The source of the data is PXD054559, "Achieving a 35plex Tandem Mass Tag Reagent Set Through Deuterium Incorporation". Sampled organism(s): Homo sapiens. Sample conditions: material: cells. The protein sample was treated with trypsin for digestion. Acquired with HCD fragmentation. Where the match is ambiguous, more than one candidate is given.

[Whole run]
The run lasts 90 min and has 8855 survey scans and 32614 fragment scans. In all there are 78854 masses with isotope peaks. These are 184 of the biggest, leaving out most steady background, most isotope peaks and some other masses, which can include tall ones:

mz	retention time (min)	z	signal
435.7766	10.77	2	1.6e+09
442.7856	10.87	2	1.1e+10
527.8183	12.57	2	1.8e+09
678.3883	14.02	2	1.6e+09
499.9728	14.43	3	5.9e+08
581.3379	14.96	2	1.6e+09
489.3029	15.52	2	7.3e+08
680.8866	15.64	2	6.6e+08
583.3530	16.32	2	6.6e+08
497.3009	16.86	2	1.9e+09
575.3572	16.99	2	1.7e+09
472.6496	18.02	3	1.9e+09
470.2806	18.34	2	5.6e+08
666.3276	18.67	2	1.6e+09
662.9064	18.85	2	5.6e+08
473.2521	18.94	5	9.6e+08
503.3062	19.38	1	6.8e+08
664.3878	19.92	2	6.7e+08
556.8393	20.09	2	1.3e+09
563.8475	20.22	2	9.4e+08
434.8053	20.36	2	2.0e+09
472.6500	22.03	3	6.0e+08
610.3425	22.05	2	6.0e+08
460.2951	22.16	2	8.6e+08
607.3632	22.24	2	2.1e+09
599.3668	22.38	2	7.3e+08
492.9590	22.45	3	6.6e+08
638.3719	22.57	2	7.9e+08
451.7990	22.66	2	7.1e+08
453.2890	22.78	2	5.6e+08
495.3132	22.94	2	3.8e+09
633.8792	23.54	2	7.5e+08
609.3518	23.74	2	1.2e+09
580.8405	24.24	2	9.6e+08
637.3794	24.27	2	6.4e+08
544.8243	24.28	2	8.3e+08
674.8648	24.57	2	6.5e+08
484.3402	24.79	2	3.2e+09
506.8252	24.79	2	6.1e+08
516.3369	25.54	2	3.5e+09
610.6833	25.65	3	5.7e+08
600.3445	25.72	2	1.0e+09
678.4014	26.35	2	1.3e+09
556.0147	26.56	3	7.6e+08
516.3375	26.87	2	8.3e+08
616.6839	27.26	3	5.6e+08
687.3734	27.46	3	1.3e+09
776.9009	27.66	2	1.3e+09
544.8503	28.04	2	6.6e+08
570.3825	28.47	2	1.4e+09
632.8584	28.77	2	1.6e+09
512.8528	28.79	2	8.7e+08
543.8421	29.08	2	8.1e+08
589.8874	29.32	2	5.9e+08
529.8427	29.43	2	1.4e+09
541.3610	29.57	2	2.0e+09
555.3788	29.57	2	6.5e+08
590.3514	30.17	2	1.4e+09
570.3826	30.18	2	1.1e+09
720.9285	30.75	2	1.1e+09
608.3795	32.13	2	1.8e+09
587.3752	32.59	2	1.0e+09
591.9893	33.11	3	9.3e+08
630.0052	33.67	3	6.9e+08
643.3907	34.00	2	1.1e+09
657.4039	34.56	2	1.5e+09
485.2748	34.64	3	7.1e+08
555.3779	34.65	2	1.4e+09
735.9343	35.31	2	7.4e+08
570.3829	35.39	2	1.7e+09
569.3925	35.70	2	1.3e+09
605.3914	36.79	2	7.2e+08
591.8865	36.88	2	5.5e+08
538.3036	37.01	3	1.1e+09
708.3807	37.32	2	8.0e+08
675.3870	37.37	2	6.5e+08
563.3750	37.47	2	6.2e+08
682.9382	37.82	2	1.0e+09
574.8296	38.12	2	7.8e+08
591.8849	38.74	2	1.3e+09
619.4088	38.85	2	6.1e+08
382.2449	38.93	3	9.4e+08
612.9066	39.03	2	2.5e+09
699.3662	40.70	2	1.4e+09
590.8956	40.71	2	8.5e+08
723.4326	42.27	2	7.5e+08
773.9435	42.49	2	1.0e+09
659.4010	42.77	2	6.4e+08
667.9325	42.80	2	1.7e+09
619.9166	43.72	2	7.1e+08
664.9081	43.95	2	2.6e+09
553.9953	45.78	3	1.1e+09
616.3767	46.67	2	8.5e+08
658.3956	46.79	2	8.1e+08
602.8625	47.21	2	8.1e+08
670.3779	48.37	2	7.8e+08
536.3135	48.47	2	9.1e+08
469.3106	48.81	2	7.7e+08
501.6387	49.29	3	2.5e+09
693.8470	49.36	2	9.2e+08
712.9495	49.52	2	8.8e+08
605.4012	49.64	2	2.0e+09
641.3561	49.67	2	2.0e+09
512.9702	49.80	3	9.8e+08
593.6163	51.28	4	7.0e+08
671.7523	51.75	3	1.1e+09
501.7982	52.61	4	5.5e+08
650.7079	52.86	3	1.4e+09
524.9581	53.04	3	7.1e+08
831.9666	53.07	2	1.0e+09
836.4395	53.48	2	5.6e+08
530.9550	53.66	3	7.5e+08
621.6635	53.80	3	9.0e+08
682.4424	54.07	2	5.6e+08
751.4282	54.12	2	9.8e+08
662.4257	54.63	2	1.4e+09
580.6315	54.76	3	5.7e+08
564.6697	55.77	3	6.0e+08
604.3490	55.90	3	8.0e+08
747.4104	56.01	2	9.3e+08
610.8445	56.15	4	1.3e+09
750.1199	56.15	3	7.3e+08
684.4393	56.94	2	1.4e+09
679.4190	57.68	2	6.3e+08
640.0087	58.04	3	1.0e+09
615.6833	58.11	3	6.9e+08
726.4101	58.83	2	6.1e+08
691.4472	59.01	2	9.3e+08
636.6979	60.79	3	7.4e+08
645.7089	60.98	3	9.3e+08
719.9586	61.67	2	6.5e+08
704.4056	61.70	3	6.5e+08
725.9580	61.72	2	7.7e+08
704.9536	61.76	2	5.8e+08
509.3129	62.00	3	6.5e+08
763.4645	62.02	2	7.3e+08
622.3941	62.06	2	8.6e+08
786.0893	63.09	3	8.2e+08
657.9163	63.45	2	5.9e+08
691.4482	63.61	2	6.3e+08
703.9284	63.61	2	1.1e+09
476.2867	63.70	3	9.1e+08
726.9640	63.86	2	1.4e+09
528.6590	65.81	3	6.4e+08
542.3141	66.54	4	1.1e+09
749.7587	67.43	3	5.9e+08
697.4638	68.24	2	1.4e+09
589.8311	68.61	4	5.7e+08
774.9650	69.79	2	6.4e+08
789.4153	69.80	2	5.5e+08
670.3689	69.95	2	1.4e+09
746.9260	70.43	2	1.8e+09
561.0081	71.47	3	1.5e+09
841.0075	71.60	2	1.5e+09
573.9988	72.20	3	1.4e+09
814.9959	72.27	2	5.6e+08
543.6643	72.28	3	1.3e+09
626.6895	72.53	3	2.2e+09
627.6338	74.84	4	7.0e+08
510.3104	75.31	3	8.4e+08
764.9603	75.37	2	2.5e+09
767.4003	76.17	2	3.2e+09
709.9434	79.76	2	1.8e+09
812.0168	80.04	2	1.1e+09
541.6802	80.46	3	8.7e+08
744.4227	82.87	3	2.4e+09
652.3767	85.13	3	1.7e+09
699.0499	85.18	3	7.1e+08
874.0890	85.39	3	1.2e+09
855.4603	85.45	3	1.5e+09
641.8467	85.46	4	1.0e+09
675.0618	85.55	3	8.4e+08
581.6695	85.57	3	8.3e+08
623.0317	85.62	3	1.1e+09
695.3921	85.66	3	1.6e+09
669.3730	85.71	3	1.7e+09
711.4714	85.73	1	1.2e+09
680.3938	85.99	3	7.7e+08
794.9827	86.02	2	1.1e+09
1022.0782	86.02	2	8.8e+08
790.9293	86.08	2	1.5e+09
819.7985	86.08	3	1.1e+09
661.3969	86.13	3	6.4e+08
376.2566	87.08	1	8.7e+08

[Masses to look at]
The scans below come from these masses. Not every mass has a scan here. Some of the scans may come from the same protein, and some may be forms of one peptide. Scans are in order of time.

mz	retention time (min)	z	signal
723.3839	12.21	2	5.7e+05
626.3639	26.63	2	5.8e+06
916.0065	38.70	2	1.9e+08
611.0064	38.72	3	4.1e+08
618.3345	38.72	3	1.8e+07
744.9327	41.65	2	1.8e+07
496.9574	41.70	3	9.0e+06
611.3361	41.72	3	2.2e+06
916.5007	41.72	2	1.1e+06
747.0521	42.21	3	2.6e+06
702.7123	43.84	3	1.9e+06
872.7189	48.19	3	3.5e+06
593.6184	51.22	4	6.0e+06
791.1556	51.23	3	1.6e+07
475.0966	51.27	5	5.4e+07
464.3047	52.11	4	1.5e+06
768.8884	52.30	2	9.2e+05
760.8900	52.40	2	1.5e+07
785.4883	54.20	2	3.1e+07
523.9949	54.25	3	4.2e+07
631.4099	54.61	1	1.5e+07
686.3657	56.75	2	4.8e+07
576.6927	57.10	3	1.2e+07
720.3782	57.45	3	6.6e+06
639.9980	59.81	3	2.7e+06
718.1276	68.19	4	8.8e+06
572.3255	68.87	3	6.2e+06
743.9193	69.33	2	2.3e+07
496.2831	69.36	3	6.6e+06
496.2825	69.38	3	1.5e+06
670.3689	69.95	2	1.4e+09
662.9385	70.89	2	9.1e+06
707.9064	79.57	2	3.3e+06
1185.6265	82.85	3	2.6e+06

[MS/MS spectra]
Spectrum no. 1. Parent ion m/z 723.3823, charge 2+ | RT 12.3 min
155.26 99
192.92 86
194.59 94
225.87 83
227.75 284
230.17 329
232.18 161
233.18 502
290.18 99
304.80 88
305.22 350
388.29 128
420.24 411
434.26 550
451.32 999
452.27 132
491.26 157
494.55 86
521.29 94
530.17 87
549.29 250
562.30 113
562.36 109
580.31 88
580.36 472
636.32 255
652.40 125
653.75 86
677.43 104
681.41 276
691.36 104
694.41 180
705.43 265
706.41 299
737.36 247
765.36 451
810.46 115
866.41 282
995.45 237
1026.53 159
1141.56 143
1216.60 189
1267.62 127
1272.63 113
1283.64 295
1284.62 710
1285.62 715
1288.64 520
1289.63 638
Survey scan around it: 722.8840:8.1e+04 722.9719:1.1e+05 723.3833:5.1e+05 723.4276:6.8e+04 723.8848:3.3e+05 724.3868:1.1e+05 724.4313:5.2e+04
Ranked matches:
1. (+304.21)-DESETEK(+304.21) 99%
From: Protein RCC2 (RCC2, Q9P258)
Fragment annotation:
  451.32 y1
  580.36 y2
  681.41 y3
  810.46 y4
  1026.53 y6
  420.24 b1
  549.29 b2
  636.32 b3
  765.36 b4
  866.41 b5
  995.45 b6
  562.36 y2-H2O
  521.29 a2
  737.36 a4
  305.22 tag ion

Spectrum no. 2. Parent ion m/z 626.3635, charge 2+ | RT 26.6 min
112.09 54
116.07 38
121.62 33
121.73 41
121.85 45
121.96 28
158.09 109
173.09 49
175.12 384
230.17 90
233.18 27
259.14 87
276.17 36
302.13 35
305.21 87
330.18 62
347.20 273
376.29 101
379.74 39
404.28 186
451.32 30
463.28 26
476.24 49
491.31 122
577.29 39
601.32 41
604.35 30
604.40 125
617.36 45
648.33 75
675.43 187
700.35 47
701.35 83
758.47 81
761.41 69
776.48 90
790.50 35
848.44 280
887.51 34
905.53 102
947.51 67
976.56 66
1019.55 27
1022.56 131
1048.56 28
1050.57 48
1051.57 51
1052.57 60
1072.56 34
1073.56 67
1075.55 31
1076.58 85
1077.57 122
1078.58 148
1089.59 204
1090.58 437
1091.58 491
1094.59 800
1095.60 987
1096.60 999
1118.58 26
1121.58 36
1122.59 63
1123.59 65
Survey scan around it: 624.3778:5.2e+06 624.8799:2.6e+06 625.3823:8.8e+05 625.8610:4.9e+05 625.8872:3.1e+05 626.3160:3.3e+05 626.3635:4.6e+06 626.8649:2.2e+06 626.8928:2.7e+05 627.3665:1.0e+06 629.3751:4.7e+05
Ranked matches:
1. (+304.21)-VSLATEATR 99%
From: S phase cyclin A-associated protein in the endoplasmic reticulum (SCAPER, Q9BY12)
Fragment annotation:
  175.12 y1
  276.17 y2
  347.20 y3
  476.24 y4
  577.29 y5
  648.33 y6
  761.41 y7
  848.44 y8
  404.28 b1
  491.31 b2
  604.40 b3
  675.43 b4
  776.48 b5
  905.53 b6
  976.56 b7
  158.09 y1-NH3
  259.14 y2-NH3
  330.18 y3-NH3
  758.47 b5-H2O
  887.51 b6-H2O
  376.29 a1
  617.36 prec-H2O 2+
  302.13 internal ATE
  112.09 imm. R-NH3
  305.21 tag ion

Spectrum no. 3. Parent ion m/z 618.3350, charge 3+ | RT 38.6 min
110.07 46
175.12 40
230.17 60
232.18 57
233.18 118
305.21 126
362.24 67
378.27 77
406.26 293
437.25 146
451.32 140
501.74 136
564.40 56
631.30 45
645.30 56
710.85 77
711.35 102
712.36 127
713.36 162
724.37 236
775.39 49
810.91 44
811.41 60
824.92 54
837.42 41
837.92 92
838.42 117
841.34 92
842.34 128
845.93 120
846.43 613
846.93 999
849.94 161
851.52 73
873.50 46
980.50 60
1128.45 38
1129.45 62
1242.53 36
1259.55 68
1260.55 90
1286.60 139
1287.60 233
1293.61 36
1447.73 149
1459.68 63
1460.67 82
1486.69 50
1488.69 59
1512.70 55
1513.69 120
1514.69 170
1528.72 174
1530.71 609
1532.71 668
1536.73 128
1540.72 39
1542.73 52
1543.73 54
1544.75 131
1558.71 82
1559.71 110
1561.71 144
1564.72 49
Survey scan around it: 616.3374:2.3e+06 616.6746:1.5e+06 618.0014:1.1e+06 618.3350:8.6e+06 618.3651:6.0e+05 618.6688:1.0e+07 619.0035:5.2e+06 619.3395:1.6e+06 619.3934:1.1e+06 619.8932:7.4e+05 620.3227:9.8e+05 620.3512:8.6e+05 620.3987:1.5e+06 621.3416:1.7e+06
Ranked matches:
1. (+304.21)-TPAQYDASELK(+304.21) plus a sodium ion in place of a proton (+21.982 Da), site not determined 30%
From: Annexin A2 (ANXA2, P07355) (or a close relative), if the peptide is right
Fragment annotation:
  451.32 y1
  564.40 y2
  873.50 y5
  437.25 y5 2+
  1447.73 y10
  724.37 y10 2+
  406.26 b1
  980.50 b6
  378.27 a1
  305.21 tag ion

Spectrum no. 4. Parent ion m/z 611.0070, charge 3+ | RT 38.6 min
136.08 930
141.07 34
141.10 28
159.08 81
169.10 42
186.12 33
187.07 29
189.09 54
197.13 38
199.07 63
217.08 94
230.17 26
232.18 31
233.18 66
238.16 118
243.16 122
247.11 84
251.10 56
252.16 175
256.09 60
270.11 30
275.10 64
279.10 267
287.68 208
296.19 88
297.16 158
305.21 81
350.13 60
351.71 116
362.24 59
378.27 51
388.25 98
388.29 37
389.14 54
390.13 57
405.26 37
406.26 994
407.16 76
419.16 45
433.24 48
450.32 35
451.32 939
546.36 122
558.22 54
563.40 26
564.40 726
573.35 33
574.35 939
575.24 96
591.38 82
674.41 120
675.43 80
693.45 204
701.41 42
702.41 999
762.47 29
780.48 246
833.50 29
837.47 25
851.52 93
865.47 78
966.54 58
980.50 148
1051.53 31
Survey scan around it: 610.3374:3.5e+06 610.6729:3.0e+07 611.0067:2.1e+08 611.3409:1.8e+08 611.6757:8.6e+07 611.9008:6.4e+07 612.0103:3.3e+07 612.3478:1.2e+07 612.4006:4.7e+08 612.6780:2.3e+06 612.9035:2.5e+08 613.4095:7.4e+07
Ranked matches:
1. (+304.21)-TPAQYDASELK(+304.21) 99%
From: Annexin A2 (ANXA2, P07355) (or a close relative)
Fragment annotation:
  451.32 y1
  564.40 y2
  693.45 y3
  780.48 y4
  851.52 y5
  966.54 y6
  406.26 b1
  574.35 b3
  702.41 b4
  865.47 b5
  980.50 b6
  1051.53 b7
  675.43 y3-H2O
  762.47 y4-H2O
  833.50 y5-H2O
  378.27 a1
  546.36 a3
  674.41 a4
  837.47 a5
  141.07 internal AS-H2O
  141.10 internal PA-CO
  159.08 internal AS
  169.10 internal PA
  187.07 internal DA
  189.09 internal SE-CO
  199.07 internal SE-H2O
  217.08 internal SE
  251.10 internal YD-CO
  279.10 internal YD
  297.16 internal PAQ
  350.13 internal YDA
  407.16 internal QYD
  575.24 internal PAQYD
  136.08 imm. Y
  305.21 tag ion

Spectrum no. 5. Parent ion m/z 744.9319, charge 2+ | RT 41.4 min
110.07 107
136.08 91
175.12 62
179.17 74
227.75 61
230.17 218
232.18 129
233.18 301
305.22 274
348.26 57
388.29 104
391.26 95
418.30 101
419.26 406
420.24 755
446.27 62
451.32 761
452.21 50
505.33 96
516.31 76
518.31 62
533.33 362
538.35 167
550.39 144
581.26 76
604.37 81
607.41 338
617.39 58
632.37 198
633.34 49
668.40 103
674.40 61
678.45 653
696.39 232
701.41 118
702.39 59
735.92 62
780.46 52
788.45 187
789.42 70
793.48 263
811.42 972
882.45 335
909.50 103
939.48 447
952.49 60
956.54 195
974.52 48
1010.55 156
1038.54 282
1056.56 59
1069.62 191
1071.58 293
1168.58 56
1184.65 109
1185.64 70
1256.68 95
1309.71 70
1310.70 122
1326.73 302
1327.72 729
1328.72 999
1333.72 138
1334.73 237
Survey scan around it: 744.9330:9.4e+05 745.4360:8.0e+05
Ranked matches:
1. (+304.21)-DLYDAGVK(+304.21) 99%
From: Annexin A2 (ANXA2, P07355) (or a close relative)
Fragment annotation:
  451.32 y1
  550.39 y2
  607.41 y3
  678.45 y4
  793.48 y5
  956.54 y6
  1069.62 y7
  420.24 b1
  533.33 b2
  696.39 b3
  811.42 b4
  882.45 b5
  939.48 b6
  1038.54 b7
  505.33 a2
  668.40 a3
  1010.55 a7
  735.92 prec-H2O 2+
  136.08 imm. Y
  305.22 tag ion
Probable second peptide in the scan: (+304.21)-NPWSYSK(+304.21), 2+, precursor 745.41. Ions: b2 516.31, y2 538.35, y3 701.41, b3 702.39, y4 788.45, b4 789.42, b5 952.49, y5 974.52, y6 1071.58

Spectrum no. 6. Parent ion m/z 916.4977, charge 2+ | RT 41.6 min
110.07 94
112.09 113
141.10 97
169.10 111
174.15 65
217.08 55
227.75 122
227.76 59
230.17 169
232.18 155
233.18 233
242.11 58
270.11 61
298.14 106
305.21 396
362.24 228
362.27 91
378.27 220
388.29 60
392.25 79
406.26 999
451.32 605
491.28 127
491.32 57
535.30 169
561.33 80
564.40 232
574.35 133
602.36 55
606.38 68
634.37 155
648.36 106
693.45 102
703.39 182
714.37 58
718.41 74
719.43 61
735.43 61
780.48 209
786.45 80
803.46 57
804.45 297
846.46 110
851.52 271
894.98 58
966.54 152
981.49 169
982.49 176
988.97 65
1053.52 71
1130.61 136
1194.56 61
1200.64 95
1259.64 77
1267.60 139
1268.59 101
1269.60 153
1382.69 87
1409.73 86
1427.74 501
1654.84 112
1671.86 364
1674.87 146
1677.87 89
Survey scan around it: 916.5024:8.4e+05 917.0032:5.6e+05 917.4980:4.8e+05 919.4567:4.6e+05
Compared with scan 4, this peptide measures about 0.98 Da heavier. The peaks in common include that scan's b1, b3, y1, y2, y3, y4, y5 and y6. Moved by the same mass: that scan's b4 to 703.39, b6 to 981.49.
Ranked matches:
1. (+304.21)-TPAQ(+0.98)YDASELK(+304.21) 99%
From: Annexin A2 (ANXA2, P07355) (or a close relative)
Fragment annotation:
  451.32 y1
  564.40 y2
  693.45 y3
  780.48 y4
  851.52 y5
  966.54 y6
  406.26 b1
  574.35 b3
  703.39 b4
  981.49 b6
  1268.59 b9
  1409.73 y10-NH3
  378.27 a1
  298.14 internal PAQ(+0.98)
  305.21 tag ion
  982.49 b6 iso1

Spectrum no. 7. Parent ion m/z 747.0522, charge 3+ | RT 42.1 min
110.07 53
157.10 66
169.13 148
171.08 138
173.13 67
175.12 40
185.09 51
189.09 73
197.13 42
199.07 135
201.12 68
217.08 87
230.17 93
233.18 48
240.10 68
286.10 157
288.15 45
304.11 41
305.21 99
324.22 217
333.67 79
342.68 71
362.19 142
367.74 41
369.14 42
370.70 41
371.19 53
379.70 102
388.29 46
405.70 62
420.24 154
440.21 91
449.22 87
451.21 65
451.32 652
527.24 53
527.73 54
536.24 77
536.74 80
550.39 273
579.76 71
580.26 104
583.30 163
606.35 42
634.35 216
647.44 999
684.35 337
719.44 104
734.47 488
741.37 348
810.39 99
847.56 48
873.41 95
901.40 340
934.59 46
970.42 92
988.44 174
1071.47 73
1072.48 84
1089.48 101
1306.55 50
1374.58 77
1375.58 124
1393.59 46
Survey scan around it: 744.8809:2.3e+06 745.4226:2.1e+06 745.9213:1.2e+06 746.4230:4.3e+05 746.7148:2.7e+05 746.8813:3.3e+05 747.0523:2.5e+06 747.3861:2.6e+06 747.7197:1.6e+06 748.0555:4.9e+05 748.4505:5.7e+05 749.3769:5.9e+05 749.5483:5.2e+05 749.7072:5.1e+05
Ranked matches:
1. (+304.21)-DYTGC(+57.02)STSESLSPVK(+304.21) 99%
From: Myelin protein zero-like protein 1 (MPZL1, O95297)
Fragment annotation:
  451.32 y1
  550.39 y2
  647.44 y3
  324.22 y3 2+
  734.47 y4
  367.74 y4 2+
  847.56 y5
  934.59 y6
  420.24 b1
  583.30 b2
  684.35 b3
  741.37 b4
  901.40 b5
  988.44 b6
  1089.48 b7
  970.42 b6-H2O
  1071.47 b7-H2O
  1374.58 b10-H2O
  873.41 a5
  157.10 internal SP-CO
  169.13 internal PV-CO
  171.08 internal ST-H2O
  173.13 internal SL-CO
  185.09 internal SP
  189.09 internal ST
  197.13 internal PV
  199.07 internal SE-H2O
  201.12 internal SL
  217.08 internal SE
  286.10 internal SES-H2O
  288.15 internal SLS
  304.11 internal SES
  305.21 tag ion
  1072.48 b7-H2O iso1
  1375.58 b10-H2O iso1

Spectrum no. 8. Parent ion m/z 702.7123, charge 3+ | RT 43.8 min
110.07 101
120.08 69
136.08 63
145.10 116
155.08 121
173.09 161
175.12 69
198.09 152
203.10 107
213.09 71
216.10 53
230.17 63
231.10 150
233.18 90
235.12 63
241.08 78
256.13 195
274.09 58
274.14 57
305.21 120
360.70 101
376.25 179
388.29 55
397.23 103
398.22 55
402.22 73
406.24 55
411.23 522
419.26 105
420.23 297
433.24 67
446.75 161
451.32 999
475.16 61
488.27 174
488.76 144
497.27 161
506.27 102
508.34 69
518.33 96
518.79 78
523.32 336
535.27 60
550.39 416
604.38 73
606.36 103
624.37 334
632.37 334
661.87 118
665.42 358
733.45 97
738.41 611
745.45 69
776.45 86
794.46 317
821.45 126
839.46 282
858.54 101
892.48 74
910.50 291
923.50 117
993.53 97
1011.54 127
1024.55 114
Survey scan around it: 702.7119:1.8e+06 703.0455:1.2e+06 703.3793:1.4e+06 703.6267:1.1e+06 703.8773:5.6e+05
Ranked matches:
1. (+304.21)-AFTNTATATEEDVK(+304.21) 99%
From: Sterile alpha motif domain-containing protein 9 (SAMD9, Q5K651)
Fragment annotation:
  451.32 y1
  550.39 y2
  665.42 y3
  794.46 y4
  923.50 y5
  1024.55 y6
  376.25 b1
  523.32 b2
  624.37 b3
  738.41 b4
  839.46 b5
  910.50 b6
  1011.54 b7
  776.45 y4-H2O
  606.36 b3-H2O
  821.45 b5-H2O
  892.48 b6-H2O
  993.53 b7-H2O
  145.10 internal TA-CO
  155.08 internal TA-H2O
  173.09 internal TA
  198.09 internal TN-H2O
  203.10 internal TE-CO
  213.09 internal TE-H2O
  216.10 internal TN
  231.10 internal TE
  256.13 internal TAT-H2O
  274.14 internal TAT
  475.16 internal TEED
  120.08 imm. F
  305.21 tag ion

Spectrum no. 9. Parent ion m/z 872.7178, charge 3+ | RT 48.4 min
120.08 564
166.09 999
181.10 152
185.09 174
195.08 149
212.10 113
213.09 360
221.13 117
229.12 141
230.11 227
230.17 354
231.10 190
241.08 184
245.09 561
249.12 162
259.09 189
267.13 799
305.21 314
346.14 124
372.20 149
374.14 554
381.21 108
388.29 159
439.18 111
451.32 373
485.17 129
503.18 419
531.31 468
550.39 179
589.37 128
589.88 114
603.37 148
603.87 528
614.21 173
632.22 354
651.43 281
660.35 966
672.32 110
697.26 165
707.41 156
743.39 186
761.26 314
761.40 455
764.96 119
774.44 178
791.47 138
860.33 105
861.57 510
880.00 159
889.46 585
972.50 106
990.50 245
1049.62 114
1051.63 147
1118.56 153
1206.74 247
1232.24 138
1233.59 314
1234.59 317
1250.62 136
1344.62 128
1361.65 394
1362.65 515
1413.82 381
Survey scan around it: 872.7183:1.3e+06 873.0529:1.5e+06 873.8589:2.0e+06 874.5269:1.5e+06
Ranked matches:
1. (+304.21)-PEETQTQDQPM(+15.99)EEEEVETF 98%
From: Heat shock protein HSP 90-alpha (HSP90AA1, P07900) (or a close relative)
Fragment annotation:
  166.09 y1
  267.13 y2
  531.31 b2
  660.35 b3
  761.40 b4
  889.46 b5
  990.50 b6
  1118.56 b7
  1233.59 b8
  1361.65 b9
  249.12 y2-H2O
  743.39 b4-H2O
  972.50 b6-H2O
  1344.62 b9-NH3
  374.14 internal PM(+15.99)E
  503.18 internal PM(+15.99)EE
  632.22 internal PM(+15.99)EEE
  761.26 internal PM(+15.99)EEEE
  120.08 imm. F
  305.21 tag ion
  1234.59 b8 iso1
  1362.65 b9 iso1

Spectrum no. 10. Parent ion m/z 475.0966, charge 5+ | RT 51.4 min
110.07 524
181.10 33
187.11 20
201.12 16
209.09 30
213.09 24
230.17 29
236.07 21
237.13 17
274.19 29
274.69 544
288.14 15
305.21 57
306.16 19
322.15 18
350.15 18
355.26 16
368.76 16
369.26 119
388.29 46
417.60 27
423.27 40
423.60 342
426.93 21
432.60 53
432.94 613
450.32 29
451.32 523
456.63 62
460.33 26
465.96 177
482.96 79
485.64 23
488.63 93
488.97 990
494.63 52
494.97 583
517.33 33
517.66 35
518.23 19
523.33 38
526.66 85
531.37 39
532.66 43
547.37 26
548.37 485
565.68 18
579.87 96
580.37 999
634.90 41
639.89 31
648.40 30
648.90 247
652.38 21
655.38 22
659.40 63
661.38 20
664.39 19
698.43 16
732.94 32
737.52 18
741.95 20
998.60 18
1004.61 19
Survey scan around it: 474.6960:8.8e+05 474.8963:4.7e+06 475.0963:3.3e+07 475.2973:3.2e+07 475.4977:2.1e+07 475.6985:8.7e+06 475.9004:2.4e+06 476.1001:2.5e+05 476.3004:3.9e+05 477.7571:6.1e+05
Ranked matches:
1. (+304.21)-K(+304.21)PLPDHVSIVEPK(+304.21) 99%
From: Small ribosomal subunit protein uS3 (RPS3, P23396)
Fragment annotation:
  451.32 y1
  548.37 y2
  274.69 y2 2+
  737.52 b1
  369.26 b1 2+
  580.37 b5 2+
  648.90 b6 2+
  432.94 b6 3+
  698.43 b7 2+
  465.96 b7 3+
  741.95 b8 2+
  494.97 b8 3+
  532.66 b9 3+
  565.68 b10 3+
  659.40 y3-H2O
  655.38 y9-H2O 2+
  639.89 b6-H2O 2+
  732.94 b8-H2O 2+
  187.11 internal VS
  201.12 internal SI
  213.09 internal PD
  237.13 internal HV
  350.15 internal PDH
  110.07 imm. H
  305.21 tag ion

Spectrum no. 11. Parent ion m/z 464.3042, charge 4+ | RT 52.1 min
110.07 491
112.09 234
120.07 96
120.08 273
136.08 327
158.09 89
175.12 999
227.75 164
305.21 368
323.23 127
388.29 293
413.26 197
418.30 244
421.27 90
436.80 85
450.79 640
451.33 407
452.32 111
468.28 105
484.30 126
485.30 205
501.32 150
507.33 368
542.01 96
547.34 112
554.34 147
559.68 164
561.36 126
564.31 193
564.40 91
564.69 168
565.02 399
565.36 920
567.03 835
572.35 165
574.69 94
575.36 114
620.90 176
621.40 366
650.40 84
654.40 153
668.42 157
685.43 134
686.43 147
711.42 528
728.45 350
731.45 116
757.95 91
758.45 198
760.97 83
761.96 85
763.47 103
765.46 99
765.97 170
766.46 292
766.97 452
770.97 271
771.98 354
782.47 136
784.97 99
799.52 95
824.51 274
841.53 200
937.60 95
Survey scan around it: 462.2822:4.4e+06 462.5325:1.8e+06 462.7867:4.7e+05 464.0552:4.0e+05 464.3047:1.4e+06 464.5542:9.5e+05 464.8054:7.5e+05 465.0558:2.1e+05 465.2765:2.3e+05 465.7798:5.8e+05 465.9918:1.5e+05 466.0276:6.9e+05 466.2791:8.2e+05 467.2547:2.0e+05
Ranked matches:
1. (+304.21)-YK(+304.21)LLGGLAVRR 99%
From: Small ribosomal subunit protein uS3 (RPS3, P23396)
Fragment annotation:
  175.12 y1
  501.32 y4
  728.45 y7
  841.53 y8
  421.27 y8 2+
  468.28 b1
  450.79 b2 2+
  507.33 b3 2+
  620.90 b6 2+
  158.09 y1-NH3
  413.26 y3-NH3
  484.30 y4-NH3
  654.40 y6-NH3
  711.42 y7-NH3
  824.51 y8-NH3
  937.60 y9-NH3
  112.09 imm. R-NH3
  136.08 imm. Y
  305.21 tag ion

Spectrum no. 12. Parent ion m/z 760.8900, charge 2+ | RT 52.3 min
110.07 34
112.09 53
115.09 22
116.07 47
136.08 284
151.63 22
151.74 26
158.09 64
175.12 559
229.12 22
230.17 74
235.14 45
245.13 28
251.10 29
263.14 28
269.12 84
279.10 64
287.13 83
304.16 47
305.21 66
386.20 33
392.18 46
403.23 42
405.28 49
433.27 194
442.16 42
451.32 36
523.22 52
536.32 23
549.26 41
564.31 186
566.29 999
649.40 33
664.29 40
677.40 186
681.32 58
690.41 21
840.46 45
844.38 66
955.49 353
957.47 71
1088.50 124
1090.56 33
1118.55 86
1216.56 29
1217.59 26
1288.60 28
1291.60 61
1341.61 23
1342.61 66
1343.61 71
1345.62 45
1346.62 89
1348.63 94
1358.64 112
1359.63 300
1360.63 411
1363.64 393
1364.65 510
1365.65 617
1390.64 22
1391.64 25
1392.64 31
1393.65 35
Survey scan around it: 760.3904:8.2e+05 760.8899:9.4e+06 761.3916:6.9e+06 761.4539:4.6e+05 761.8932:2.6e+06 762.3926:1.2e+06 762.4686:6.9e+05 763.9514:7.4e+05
Ranked matches:
1. (+304.21)-QMLYDYVER 99%
From: DNA polymerase delta subunit 3 (POLD3, Q15054)
Fragment annotation:
  175.12 y1
  304.16 y2
  403.23 y3
  566.29 y4
  681.32 y5
  844.38 y6
  957.47 y7
  1088.50 y8
  433.27 b1
  564.31 b2
  677.40 b3
  840.46 b4
  955.49 b5
  1118.55 b6
  158.09 y1-NH3
  287.13 y2-NH3
  386.20 y3-NH3
  549.26 y4-NH3
  664.29 y5-NH3
  405.28 a1
  536.32 a2
  649.40 a3
  1090.56 a6
  229.12 internal VE
  235.14 internal YV-CO
  245.13 internal ML
  251.10 internal YD-CO
  263.14 internal YV
  279.10 internal YD
  392.18 internal LYD
  442.16 internal YDY
  523.22 internal MLYD
  112.09 imm. R-NH3
  136.08 imm. Y
  305.21 tag ion

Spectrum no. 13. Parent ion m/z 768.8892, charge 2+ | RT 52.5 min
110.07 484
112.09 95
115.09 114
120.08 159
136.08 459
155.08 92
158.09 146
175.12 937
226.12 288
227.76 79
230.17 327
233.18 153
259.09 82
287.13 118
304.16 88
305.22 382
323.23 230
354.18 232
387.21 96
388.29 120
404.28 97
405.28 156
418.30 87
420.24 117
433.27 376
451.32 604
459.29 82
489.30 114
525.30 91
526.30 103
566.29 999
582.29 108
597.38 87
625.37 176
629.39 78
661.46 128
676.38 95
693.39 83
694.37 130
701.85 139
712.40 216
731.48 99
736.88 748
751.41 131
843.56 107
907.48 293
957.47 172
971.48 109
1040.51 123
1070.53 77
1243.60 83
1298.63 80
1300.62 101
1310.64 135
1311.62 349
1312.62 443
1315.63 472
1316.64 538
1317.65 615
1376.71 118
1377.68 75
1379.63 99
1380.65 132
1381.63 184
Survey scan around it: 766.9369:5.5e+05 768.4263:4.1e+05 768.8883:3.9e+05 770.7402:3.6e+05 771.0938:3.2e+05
Against scan 12, this peptide measures about 16.00 Da heavier. Recurring here: scan 12's b1, y1, y2, y4 and y7. Moved by the same mass: scan 12's b3 to 693.39, b5 to 971.48.
Ranked matches:
1. (+304.21)-QM(+15.99)LYDYVER 99%
From: DNA polymerase delta subunit 3 (POLD3, Q15054)
Fragment annotation:
  175.12 y1
  304.16 y2
  566.29 y4
  957.47 y7
  433.27 b1
  693.39 b3
  971.48 b5
  158.09 y1-NH3
  287.13 y2-NH3
  1040.51 y8-CH4SO
  629.39 b3-CH4SO
  907.48 b5-CH4SO
  405.28 a1
  112.09 imm. R-NH3
  136.08 imm. Y
  305.22 tag ion

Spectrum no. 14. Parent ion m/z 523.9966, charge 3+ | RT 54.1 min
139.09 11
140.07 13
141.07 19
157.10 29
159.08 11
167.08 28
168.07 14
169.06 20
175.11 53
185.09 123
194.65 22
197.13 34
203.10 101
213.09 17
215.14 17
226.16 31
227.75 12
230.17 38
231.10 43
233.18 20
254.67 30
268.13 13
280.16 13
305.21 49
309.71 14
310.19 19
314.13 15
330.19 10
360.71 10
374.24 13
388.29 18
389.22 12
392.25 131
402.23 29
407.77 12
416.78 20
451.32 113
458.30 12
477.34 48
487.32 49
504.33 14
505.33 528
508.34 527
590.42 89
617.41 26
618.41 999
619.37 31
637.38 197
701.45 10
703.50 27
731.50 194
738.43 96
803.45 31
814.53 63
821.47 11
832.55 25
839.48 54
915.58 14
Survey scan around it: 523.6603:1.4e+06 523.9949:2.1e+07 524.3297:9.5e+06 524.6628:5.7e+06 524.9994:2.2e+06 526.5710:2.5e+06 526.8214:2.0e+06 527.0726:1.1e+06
Ranked matches:
1. (+304.21)-SLLITTEGK(+304.21) 99%
From: Protein RCC2 (RCC2, Q9P258)
Fragment annotation:
  451.32 y1
  226.16 y1 2+
  508.34 y2
  254.67 y2 2+
  637.38 y3
  738.43 y4
  839.48 y5
  392.25 b1
  505.33 b2
  618.41 b3
  731.50 b4
  832.55 b5
  619.37 y3-H2O
  310.19 y3-H2O 2+
  360.71 y4-H2O 2+
  821.47 y5-H2O
  487.32 b2-H2O
  814.53 b5-H2O
  915.58 b6-H2O
  477.34 a2
  590.42 a3
  703.50 a4
  175.11 internal TT-CO
  185.09 internal TT-H2O
  197.13 internal IT-H2O
  203.10 internal TT
  213.09 internal TE-H2O
  215.14 internal IT
  231.10 internal TE
  305.21 tag ion

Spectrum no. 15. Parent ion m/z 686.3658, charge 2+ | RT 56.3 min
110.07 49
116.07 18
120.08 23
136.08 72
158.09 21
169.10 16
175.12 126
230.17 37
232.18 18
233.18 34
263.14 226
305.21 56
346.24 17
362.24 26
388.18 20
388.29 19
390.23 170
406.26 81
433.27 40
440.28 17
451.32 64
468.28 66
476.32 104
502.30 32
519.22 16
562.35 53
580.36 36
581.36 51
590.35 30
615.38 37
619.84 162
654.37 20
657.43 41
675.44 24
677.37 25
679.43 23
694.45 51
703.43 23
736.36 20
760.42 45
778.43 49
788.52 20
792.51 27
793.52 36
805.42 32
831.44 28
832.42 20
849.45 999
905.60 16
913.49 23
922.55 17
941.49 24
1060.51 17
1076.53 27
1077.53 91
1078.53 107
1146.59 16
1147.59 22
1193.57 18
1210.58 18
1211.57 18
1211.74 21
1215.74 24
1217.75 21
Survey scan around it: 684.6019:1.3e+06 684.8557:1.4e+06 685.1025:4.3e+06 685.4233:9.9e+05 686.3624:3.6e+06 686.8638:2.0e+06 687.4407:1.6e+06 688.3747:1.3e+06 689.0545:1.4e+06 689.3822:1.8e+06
Ranked matches:
1. (+304.21)-W(+31.99)ISIMTER 35%
From: Annexin A2 (ANXA2, P07355) (or a close relative), if the peptide is right
Fragment annotation:
  175.12 y1
  736.36 y6
  849.45 y7
  158.09 y1-NH3
  388.18 y3-NH3
  519.22 y4-NH3
  831.44 y7-H2O
  832.42 y7-NH3
  677.37 prec-H2O 2+
  305.21 tag ion

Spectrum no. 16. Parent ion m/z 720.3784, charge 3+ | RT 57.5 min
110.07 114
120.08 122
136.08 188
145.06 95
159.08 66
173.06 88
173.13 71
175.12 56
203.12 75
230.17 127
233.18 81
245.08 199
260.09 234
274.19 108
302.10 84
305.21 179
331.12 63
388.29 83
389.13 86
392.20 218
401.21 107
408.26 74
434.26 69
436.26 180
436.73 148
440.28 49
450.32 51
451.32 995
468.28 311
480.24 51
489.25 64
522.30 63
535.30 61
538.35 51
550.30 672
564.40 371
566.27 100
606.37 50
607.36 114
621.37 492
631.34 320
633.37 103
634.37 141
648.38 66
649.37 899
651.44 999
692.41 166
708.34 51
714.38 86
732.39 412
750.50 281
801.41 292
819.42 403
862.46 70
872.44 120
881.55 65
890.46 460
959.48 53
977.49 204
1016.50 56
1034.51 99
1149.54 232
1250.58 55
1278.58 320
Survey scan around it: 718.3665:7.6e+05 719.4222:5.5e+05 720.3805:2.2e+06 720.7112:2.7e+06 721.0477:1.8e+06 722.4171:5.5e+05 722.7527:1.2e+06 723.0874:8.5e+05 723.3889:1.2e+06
Ranked matches:
1. (+304.21)-YYTSASGDEMVSLK(+304.21) 99%
From: Heat shock protein HSP 90-alpha (HSP90AA1, P07900)
Fragment annotation:
  451.32 y1
  564.40 y2
  651.44 y3
  750.50 y4
  881.55 y5
  714.38 y11 2+
  468.28 b1
  631.34 b2
  732.39 b3
  819.42 b4
  890.46 b5
  977.49 b6
  1034.51 b7
  1149.54 b8
  1278.58 b9
  801.41 b4-H2O
  872.44 b5-H2O
  959.48 b6-H2O
  1016.50 b7-H2O
  440.28 a1
  862.46 a5
  1250.58 a9
  145.06 internal SG
  159.08 internal SA
  173.06 internal GD
  245.08 internal DE
  260.09 internal SGD
  302.10 internal GDE
  331.12 internal ASGD
  389.13 internal SGDE
  136.08 imm. Y
  305.21 tag ion

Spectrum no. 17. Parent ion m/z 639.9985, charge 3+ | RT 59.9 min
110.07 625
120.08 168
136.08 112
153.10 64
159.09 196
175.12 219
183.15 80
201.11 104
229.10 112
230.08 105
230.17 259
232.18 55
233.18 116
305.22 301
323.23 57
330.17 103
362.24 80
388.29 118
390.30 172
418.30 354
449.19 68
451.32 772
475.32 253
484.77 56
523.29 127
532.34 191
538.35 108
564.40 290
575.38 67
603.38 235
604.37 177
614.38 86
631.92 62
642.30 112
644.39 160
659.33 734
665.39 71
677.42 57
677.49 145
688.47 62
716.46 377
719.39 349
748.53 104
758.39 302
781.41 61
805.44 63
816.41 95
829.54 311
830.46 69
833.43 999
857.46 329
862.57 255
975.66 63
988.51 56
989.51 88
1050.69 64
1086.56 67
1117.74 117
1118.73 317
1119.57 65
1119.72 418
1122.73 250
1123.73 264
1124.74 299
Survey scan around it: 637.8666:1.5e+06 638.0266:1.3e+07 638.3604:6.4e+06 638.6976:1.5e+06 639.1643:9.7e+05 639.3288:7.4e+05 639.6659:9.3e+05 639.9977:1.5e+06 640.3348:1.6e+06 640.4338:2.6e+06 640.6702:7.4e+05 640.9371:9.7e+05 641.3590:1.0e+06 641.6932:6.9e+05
Ranked matches:
1. (+304.21)-GIEDNPMVVPLC(+57.02)NR 99%
From: Valine--tRNA ligase (VARS1, P26640)
Fragment annotation:
  175.12 y1
  449.19 y3
  659.33 y5
  330.17 y5 2+
  758.39 y6
  857.46 y7
  988.51 y8
  362.24 b1
  475.32 b2
  604.37 b3
  719.39 b4
  833.43 b5
  642.30 y5-NH3
  816.41 b5-NH3
  805.44 a5
  305.22 tag ion

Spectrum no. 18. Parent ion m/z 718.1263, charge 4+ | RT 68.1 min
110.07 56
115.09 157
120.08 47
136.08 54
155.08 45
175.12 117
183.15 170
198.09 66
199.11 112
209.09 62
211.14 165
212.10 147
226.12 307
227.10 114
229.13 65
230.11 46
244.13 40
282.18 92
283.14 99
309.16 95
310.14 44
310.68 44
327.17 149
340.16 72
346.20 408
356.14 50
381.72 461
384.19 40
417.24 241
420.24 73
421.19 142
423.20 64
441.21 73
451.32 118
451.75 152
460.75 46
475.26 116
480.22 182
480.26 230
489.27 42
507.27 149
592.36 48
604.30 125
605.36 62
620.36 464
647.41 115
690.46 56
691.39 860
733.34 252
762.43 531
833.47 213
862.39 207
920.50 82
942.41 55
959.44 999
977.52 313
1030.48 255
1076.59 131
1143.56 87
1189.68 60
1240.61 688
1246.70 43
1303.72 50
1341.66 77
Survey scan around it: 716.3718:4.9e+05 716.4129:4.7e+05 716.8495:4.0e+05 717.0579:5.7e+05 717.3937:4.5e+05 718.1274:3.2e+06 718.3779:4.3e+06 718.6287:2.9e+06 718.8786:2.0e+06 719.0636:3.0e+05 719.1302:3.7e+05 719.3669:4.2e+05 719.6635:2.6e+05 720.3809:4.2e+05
Ranked matches:
1. (+304.21)-DSLAAASGVLGGPQTPLAPEEETQAR 99%
From: Choline/ethanolamine transporter FLVCR1 (FLVCR1, Q9Y5Y0)
Fragment annotation:
  175.12 y1
  475.26 y4
  604.30 y5
  733.34 y6
  862.39 y7
  959.44 y8
  480.22 y8 2+
  1030.48 y9
  1143.56 y10
  1240.61 y11
  1341.66 y12
  420.24 b1
  507.27 b2
  620.36 b3
  691.39 b4
  762.43 b5
  833.47 b6
  920.50 b7
  977.52 b8
  1076.59 b9
  1189.68 b10
  1246.70 b11
  1303.72 b12
  229.13 y2-NH3
  942.41 y8-NH3
  489.27 b2-H2O
  592.36 a3
  155.08 internal GP
  183.15 internal PL-CO
  199.11 internal TP
  211.14 internal PL
  212.10 internal GGP
  226.12 internal PQ
  227.10 internal PE
  230.11 internal QT
  244.13 internal SGV
  282.18 internal PLA
  283.14 internal GPQ
  309.16 internal PQT-H2O
  327.17 internal PQT
  340.16 internal GGPQ
  356.14 internal PEE
  384.19 internal GPQT

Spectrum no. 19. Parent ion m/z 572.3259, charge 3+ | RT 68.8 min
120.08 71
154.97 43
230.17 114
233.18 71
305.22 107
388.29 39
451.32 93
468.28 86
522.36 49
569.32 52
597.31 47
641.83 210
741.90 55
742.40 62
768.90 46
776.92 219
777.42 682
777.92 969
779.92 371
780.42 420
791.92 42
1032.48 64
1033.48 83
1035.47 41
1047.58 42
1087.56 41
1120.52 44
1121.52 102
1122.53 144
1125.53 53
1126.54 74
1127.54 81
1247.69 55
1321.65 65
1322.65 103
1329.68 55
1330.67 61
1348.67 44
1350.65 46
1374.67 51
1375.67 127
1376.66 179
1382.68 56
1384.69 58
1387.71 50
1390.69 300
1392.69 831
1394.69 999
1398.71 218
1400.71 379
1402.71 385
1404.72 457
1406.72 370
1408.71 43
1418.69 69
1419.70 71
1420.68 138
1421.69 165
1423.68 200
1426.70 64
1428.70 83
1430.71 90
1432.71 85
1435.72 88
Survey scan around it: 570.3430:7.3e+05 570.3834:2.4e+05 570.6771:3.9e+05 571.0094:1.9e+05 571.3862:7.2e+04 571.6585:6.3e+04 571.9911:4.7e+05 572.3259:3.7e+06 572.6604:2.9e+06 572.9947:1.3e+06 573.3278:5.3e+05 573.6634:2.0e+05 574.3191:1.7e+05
Ranked matches:
1. (+304.21)-YTVNFLEAK(+304.21) with a sodium ion in place of a proton (+21.982 Da); the site is not settled 30%
From: Histone-arginine methyltransferase CARM1 (CARM1, Q86X55), if the peptide is right
Fragment annotation:
  451.32 y1
  522.36 y2
  1047.58 y6
  1247.69 y8
  468.28 b1
  569.32 b2
  120.08 imm. F
  305.22 tag ion

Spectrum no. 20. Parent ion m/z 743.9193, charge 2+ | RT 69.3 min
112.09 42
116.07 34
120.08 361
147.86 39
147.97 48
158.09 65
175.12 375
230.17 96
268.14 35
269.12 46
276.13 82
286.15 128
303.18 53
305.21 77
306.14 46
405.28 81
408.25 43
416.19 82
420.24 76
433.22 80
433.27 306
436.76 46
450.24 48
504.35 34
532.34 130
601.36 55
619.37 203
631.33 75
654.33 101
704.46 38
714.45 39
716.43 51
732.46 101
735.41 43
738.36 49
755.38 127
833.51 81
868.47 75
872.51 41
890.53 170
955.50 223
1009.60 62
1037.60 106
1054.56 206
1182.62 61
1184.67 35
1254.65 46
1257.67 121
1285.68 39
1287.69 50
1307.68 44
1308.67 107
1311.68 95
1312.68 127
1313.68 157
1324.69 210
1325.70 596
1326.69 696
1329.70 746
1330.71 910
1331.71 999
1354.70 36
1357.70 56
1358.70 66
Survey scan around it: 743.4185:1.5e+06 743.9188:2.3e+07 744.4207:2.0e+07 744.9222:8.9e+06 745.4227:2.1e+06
Ranked matches:
1. (+304.21)-QVSITGFFQR 99%
From: DNA polymerase delta subunit 3 (POLD3, Q15054)
Fragment annotation:
  175.12 y1
  303.18 y2
  450.24 y3
  654.33 y5
  755.38 y6
  868.47 y7
  955.50 y8
  1054.56 y9
  433.27 b1
  532.34 b2
  619.37 b3
  732.46 b4
  833.51 b5
  890.53 b6
  1037.60 b7
  1184.67 b8
  158.09 y1-NH3
  286.15 y2-NH3
  433.22 y3-NH3
  738.36 y6-NH3
  601.36 b3-H2O
  714.45 b4-H2O
  872.51 b6-H2O
  405.28 a1
  504.35 a2
  704.46 a4
  1009.60 a7
  735.41 prec-NH3 2+
  306.14 internal TGF
  112.09 imm. R-NH3
  120.08 imm. F
  305.21 tag ion

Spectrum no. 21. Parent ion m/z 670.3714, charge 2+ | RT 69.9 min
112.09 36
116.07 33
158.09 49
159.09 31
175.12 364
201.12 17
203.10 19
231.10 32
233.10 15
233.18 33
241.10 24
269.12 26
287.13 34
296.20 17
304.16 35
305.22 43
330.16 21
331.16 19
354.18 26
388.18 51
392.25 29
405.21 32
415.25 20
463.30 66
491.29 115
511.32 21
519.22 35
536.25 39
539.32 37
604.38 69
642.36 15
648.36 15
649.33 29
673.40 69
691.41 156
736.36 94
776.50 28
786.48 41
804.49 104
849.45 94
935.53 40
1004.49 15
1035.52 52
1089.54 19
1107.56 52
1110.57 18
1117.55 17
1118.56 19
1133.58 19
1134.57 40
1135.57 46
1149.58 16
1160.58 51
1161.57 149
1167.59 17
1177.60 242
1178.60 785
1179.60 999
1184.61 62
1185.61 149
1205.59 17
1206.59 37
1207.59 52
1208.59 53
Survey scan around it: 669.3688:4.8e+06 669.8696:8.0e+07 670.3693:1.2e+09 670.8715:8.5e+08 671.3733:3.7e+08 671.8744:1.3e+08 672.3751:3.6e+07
Ranked matches:
1. (+304.21)-WISIMTER 99%
From: Annexin A2 (ANXA2, P07355) (or a close relative)
Fragment annotation:
  175.12 y1
  304.16 y2
  405.21 y3
  536.25 y4
  649.33 y5
  736.36 y6
  849.45 y7
  491.29 b1
  604.38 b2
  691.41 b3
  804.49 b4
  935.53 b5
  158.09 y1-NH3
  287.13 y2-NH3
  388.18 y3-NH3
  519.22 y4-NH3
  673.40 b3-H2O
  786.48 b4-H2O
  463.30 a1
  776.50 a4
  112.09 imm. R-NH3
  159.09 imm. W
  305.22 tag ion

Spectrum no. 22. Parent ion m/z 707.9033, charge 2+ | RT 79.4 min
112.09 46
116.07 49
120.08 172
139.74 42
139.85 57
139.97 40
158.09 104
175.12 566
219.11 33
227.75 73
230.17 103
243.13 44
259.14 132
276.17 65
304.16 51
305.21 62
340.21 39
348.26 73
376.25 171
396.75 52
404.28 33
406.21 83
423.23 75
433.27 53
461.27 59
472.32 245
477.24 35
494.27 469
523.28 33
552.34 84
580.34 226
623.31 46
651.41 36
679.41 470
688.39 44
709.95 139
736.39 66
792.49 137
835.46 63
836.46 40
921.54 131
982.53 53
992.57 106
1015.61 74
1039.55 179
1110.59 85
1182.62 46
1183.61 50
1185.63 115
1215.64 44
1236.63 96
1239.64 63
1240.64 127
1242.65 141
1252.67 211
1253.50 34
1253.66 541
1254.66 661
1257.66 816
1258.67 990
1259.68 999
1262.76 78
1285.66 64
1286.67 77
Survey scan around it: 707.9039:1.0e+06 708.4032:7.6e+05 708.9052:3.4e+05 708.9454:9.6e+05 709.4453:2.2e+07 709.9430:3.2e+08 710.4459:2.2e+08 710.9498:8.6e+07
Ranked matches:
1. (+304.21)-AGFVIEAFTR 99%
From: Protein-L-histidine N-pros-methyltransferase (METTL9, Q9H1A3)
Fragment annotation:
  175.12 y1
  276.17 y2
  423.23 y3
  494.27 y4
  623.31 y5
  736.39 y6
  835.46 y7
  982.53 y8
  1039.55 y9
  376.25 b1
  433.27 b2
  580.34 b3
  679.41 b4
  792.49 b5
  921.54 b6
  992.57 b7
  158.09 y1-NH3
  259.14 y2-NH3
  406.21 y3-NH3
  477.24 y4-NH3
  348.26 a1
  552.34 a3
  651.41 a4
  304.16 internal GFV
  112.09 imm. R-NH3
  120.08 imm. F
  305.21 tag ion

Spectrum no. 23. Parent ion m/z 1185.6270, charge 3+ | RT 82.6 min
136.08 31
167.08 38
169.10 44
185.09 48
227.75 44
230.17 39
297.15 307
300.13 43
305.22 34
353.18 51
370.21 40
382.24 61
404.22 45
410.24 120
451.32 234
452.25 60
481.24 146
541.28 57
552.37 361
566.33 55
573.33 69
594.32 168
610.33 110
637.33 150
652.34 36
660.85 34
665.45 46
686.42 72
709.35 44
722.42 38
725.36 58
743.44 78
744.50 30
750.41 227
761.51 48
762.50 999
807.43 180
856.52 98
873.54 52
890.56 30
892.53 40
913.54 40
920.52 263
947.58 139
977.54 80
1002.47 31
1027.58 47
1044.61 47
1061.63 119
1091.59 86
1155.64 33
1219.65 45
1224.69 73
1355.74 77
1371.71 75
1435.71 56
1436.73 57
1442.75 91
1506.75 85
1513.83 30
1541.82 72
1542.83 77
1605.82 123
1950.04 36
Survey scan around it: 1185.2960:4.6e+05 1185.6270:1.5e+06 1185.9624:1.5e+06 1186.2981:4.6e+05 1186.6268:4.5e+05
Ranked matches:
1. (+304.21)-M(+15.99)GQLGLGNQTDAVPSPAQIMYNGQPITK(+304.21) at M+1 95%
From: Protein RCC2 (RCC2, Q9P258)
Fragment annotation:
  451.32 y1
  552.37 y2
  665.45 y3
  762.50 y4
  890.56 y5
  947.58 y6
  1061.63 y7
  1224.69 y8
  1355.74 y9
  452.25 b1
  637.33 b3
  750.41 b4
  807.43 b5
  920.52 b6
  977.54 b7
  1091.59 b8
  1219.65 b9
  1435.71 b11
  1506.75 b12
  1605.82 b13
  744.50 y4-H2O
  873.54 y5-NH3
  1044.61 y7-NH3
  573.33 b3-CH4SO
  686.42 b4-CH4SO
  743.44 b5-CH4SO
  856.52 b6-CH4SO
  913.54 b7-CH4SO
  1027.58 b8-CH4SO
  1155.64 b9-CH4SO
  1371.71 b11-CH4SO
  1442.75 b12-CH4SO
  1541.82 b13-CH4SO
  722.42 a4
  892.53 a6
  167.08 internal PS-H2O
  169.10 internal PA
  185.09 internal PS
  297.15 internal PAQ
  300.13 internal GNQ
  353.18 internal PSPA
  410.24 internal PAQI
  481.24 internal PSPAQ
  541.28 internal PAQIM
  594.32 internal PSPAQI
  136.08 imm. Y
  305.22 tag ion
  1542.83 b13-CH4SO iso1

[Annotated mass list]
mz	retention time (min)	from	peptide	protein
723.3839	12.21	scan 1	(+304.21)-DESETEK(+304.21)	RCC2
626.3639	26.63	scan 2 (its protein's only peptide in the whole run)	(+304.21)-VSLATEATR	SCAPER (rests on one peptide)
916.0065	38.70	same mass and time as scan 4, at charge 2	(+304.21)-TPAQYDASELK(+304.21)	ANXA2 (or a close relative)
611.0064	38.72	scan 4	(+304.21)-TPAQYDASELK(+304.21)	ANXA2 (or a close relative)
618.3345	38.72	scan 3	(+304.21)-TPAQYDASELK(+304.21), carrying a sodium ion in place of a proton (+21.982 Da) at an undetermined site (only a guess)	ANXA2 (or a close relative), if the peptide is right
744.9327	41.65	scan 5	(+304.21)-DLYDAGVK(+304.21)	ANXA2 (or a close relative)
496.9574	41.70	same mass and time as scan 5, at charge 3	(+304.21)-DLYDAGVK(+304.21)	ANXA2 (or a close relative)
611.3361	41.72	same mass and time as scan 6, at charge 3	(+304.21)-TPAQ(+0.98)YDASELK(+304.21)	ANXA2 (or a close relative)
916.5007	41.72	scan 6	(+304.21)-TPAQ(+0.98)YDASELK(+304.21)	ANXA2 (or a close relative)
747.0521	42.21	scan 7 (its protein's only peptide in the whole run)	(+304.21)-DYTGC(+57.02)STSESLSPVK(+304.21)	MPZL1 (rests on one peptide)
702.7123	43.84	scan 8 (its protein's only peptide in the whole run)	(+304.21)-AFTNTATATEEDVK(+304.21)	SAMD9 (rests on one peptide)
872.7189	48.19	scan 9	(+304.21)-PEETQTQDQPM(+15.99)EEEEVETF	HSP90AA1 (or a close relative)
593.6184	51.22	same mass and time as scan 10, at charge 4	(+304.21)-K(+304.21)PLPDHVSIVEPK(+304.21)	RPS3
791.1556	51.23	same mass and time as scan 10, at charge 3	(+304.21)-K(+304.21)PLPDHVSIVEPK(+304.21)	RPS3
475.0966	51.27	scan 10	(+304.21)-K(+304.21)PLPDHVSIVEPK(+304.21)	RPS3
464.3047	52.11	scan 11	(+304.21)-YK(+304.21)LLGGLAVRR	RPS3
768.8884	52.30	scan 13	(+304.21)-QM(+15.99)LYDYVER	POLD3
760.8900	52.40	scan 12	(+304.21)-QMLYDYVER	POLD3
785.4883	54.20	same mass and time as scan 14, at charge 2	(+304.21)-SLLITTEGK(+304.21)	RCC2
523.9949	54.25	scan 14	(+304.21)-SLLITTEGK(+304.21)	RCC2
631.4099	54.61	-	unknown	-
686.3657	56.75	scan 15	(+304.21)-W(+31.99)ISIMTER (only a guess)	ANXA2 (or a close relative), if the peptide is right
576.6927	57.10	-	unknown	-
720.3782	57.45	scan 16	(+304.21)-YYTSASGDEMVSLK(+304.21)	HSP90AA1
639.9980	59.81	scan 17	(+304.21)-GIEDNPMVVPLC(+57.02)NR	VARS1
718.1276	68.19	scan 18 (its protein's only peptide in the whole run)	(+304.21)-DSLAAASGVLGGPQTPLAPEEETQAR	FLVCR1 (rests on one peptide)
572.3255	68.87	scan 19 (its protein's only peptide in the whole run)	(+304.21)-YTVNFLEAK(+304.21) and a sodium ion in place of a proton (+21.982 Da), position not fixed by the fragments (only a guess)	CARM1, if the peptide is right (rests on one peptide)
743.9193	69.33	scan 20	(+304.21)-QVSITGFFQR	POLD3
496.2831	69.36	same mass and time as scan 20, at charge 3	(+304.21)-QVSITGFFQR	POLD3
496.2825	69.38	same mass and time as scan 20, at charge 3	(+304.21)-QVSITGFFQR	POLD3
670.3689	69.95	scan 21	(+304.21)-WISIMTER	ANXA2 (or a close relative)
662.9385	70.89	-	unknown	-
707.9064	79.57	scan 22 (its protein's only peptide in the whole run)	(+304.21)-AGFVIEAFTR	METTL9 (rests on one peptide)
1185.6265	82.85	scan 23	(+304.21)-M(+15.99)GQLGLGNQTDAVPSPAQIMYNGQPITK(+304.21) at M+1	RCC2

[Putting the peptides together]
- Scans 1, 14 and 23: 3 peptides of Protein RCC2 (RCC2, Q9P258). These scans cover residues 162-170, 231-258 and 502-508 of its 522 residues.
- Scans 4, 5, 6 and 21: 3 peptides of Annexin A2 (ANXA2, P07355). These scans cover residues 105-115, 197-204 and 213-220 of its 339 residues. Each could also come from a close relative. Scans 3 and 15 may belong here too.
- Scans 9 and 16: 2 peptides of Heat shock protein HSP 90-alpha (HSP90AA1, P07900). These scans cover residues 2-20 and 465-478 of its 732 residues. 1 of the peptides could also come from a close relative.
- Scans 10 and 11: 2 peptides of Small ribosomal subunit protein uS3 (RPS3, P23396). These scans cover residues 107-117 and 202-214 of its 243 residues.
- Scans 12, 13 and 20: 2 peptides of DNA polymerase delta subunit 3 (POLD3, Q15054). These scans cover residues 39-47 and 456-465 of its 466 residues.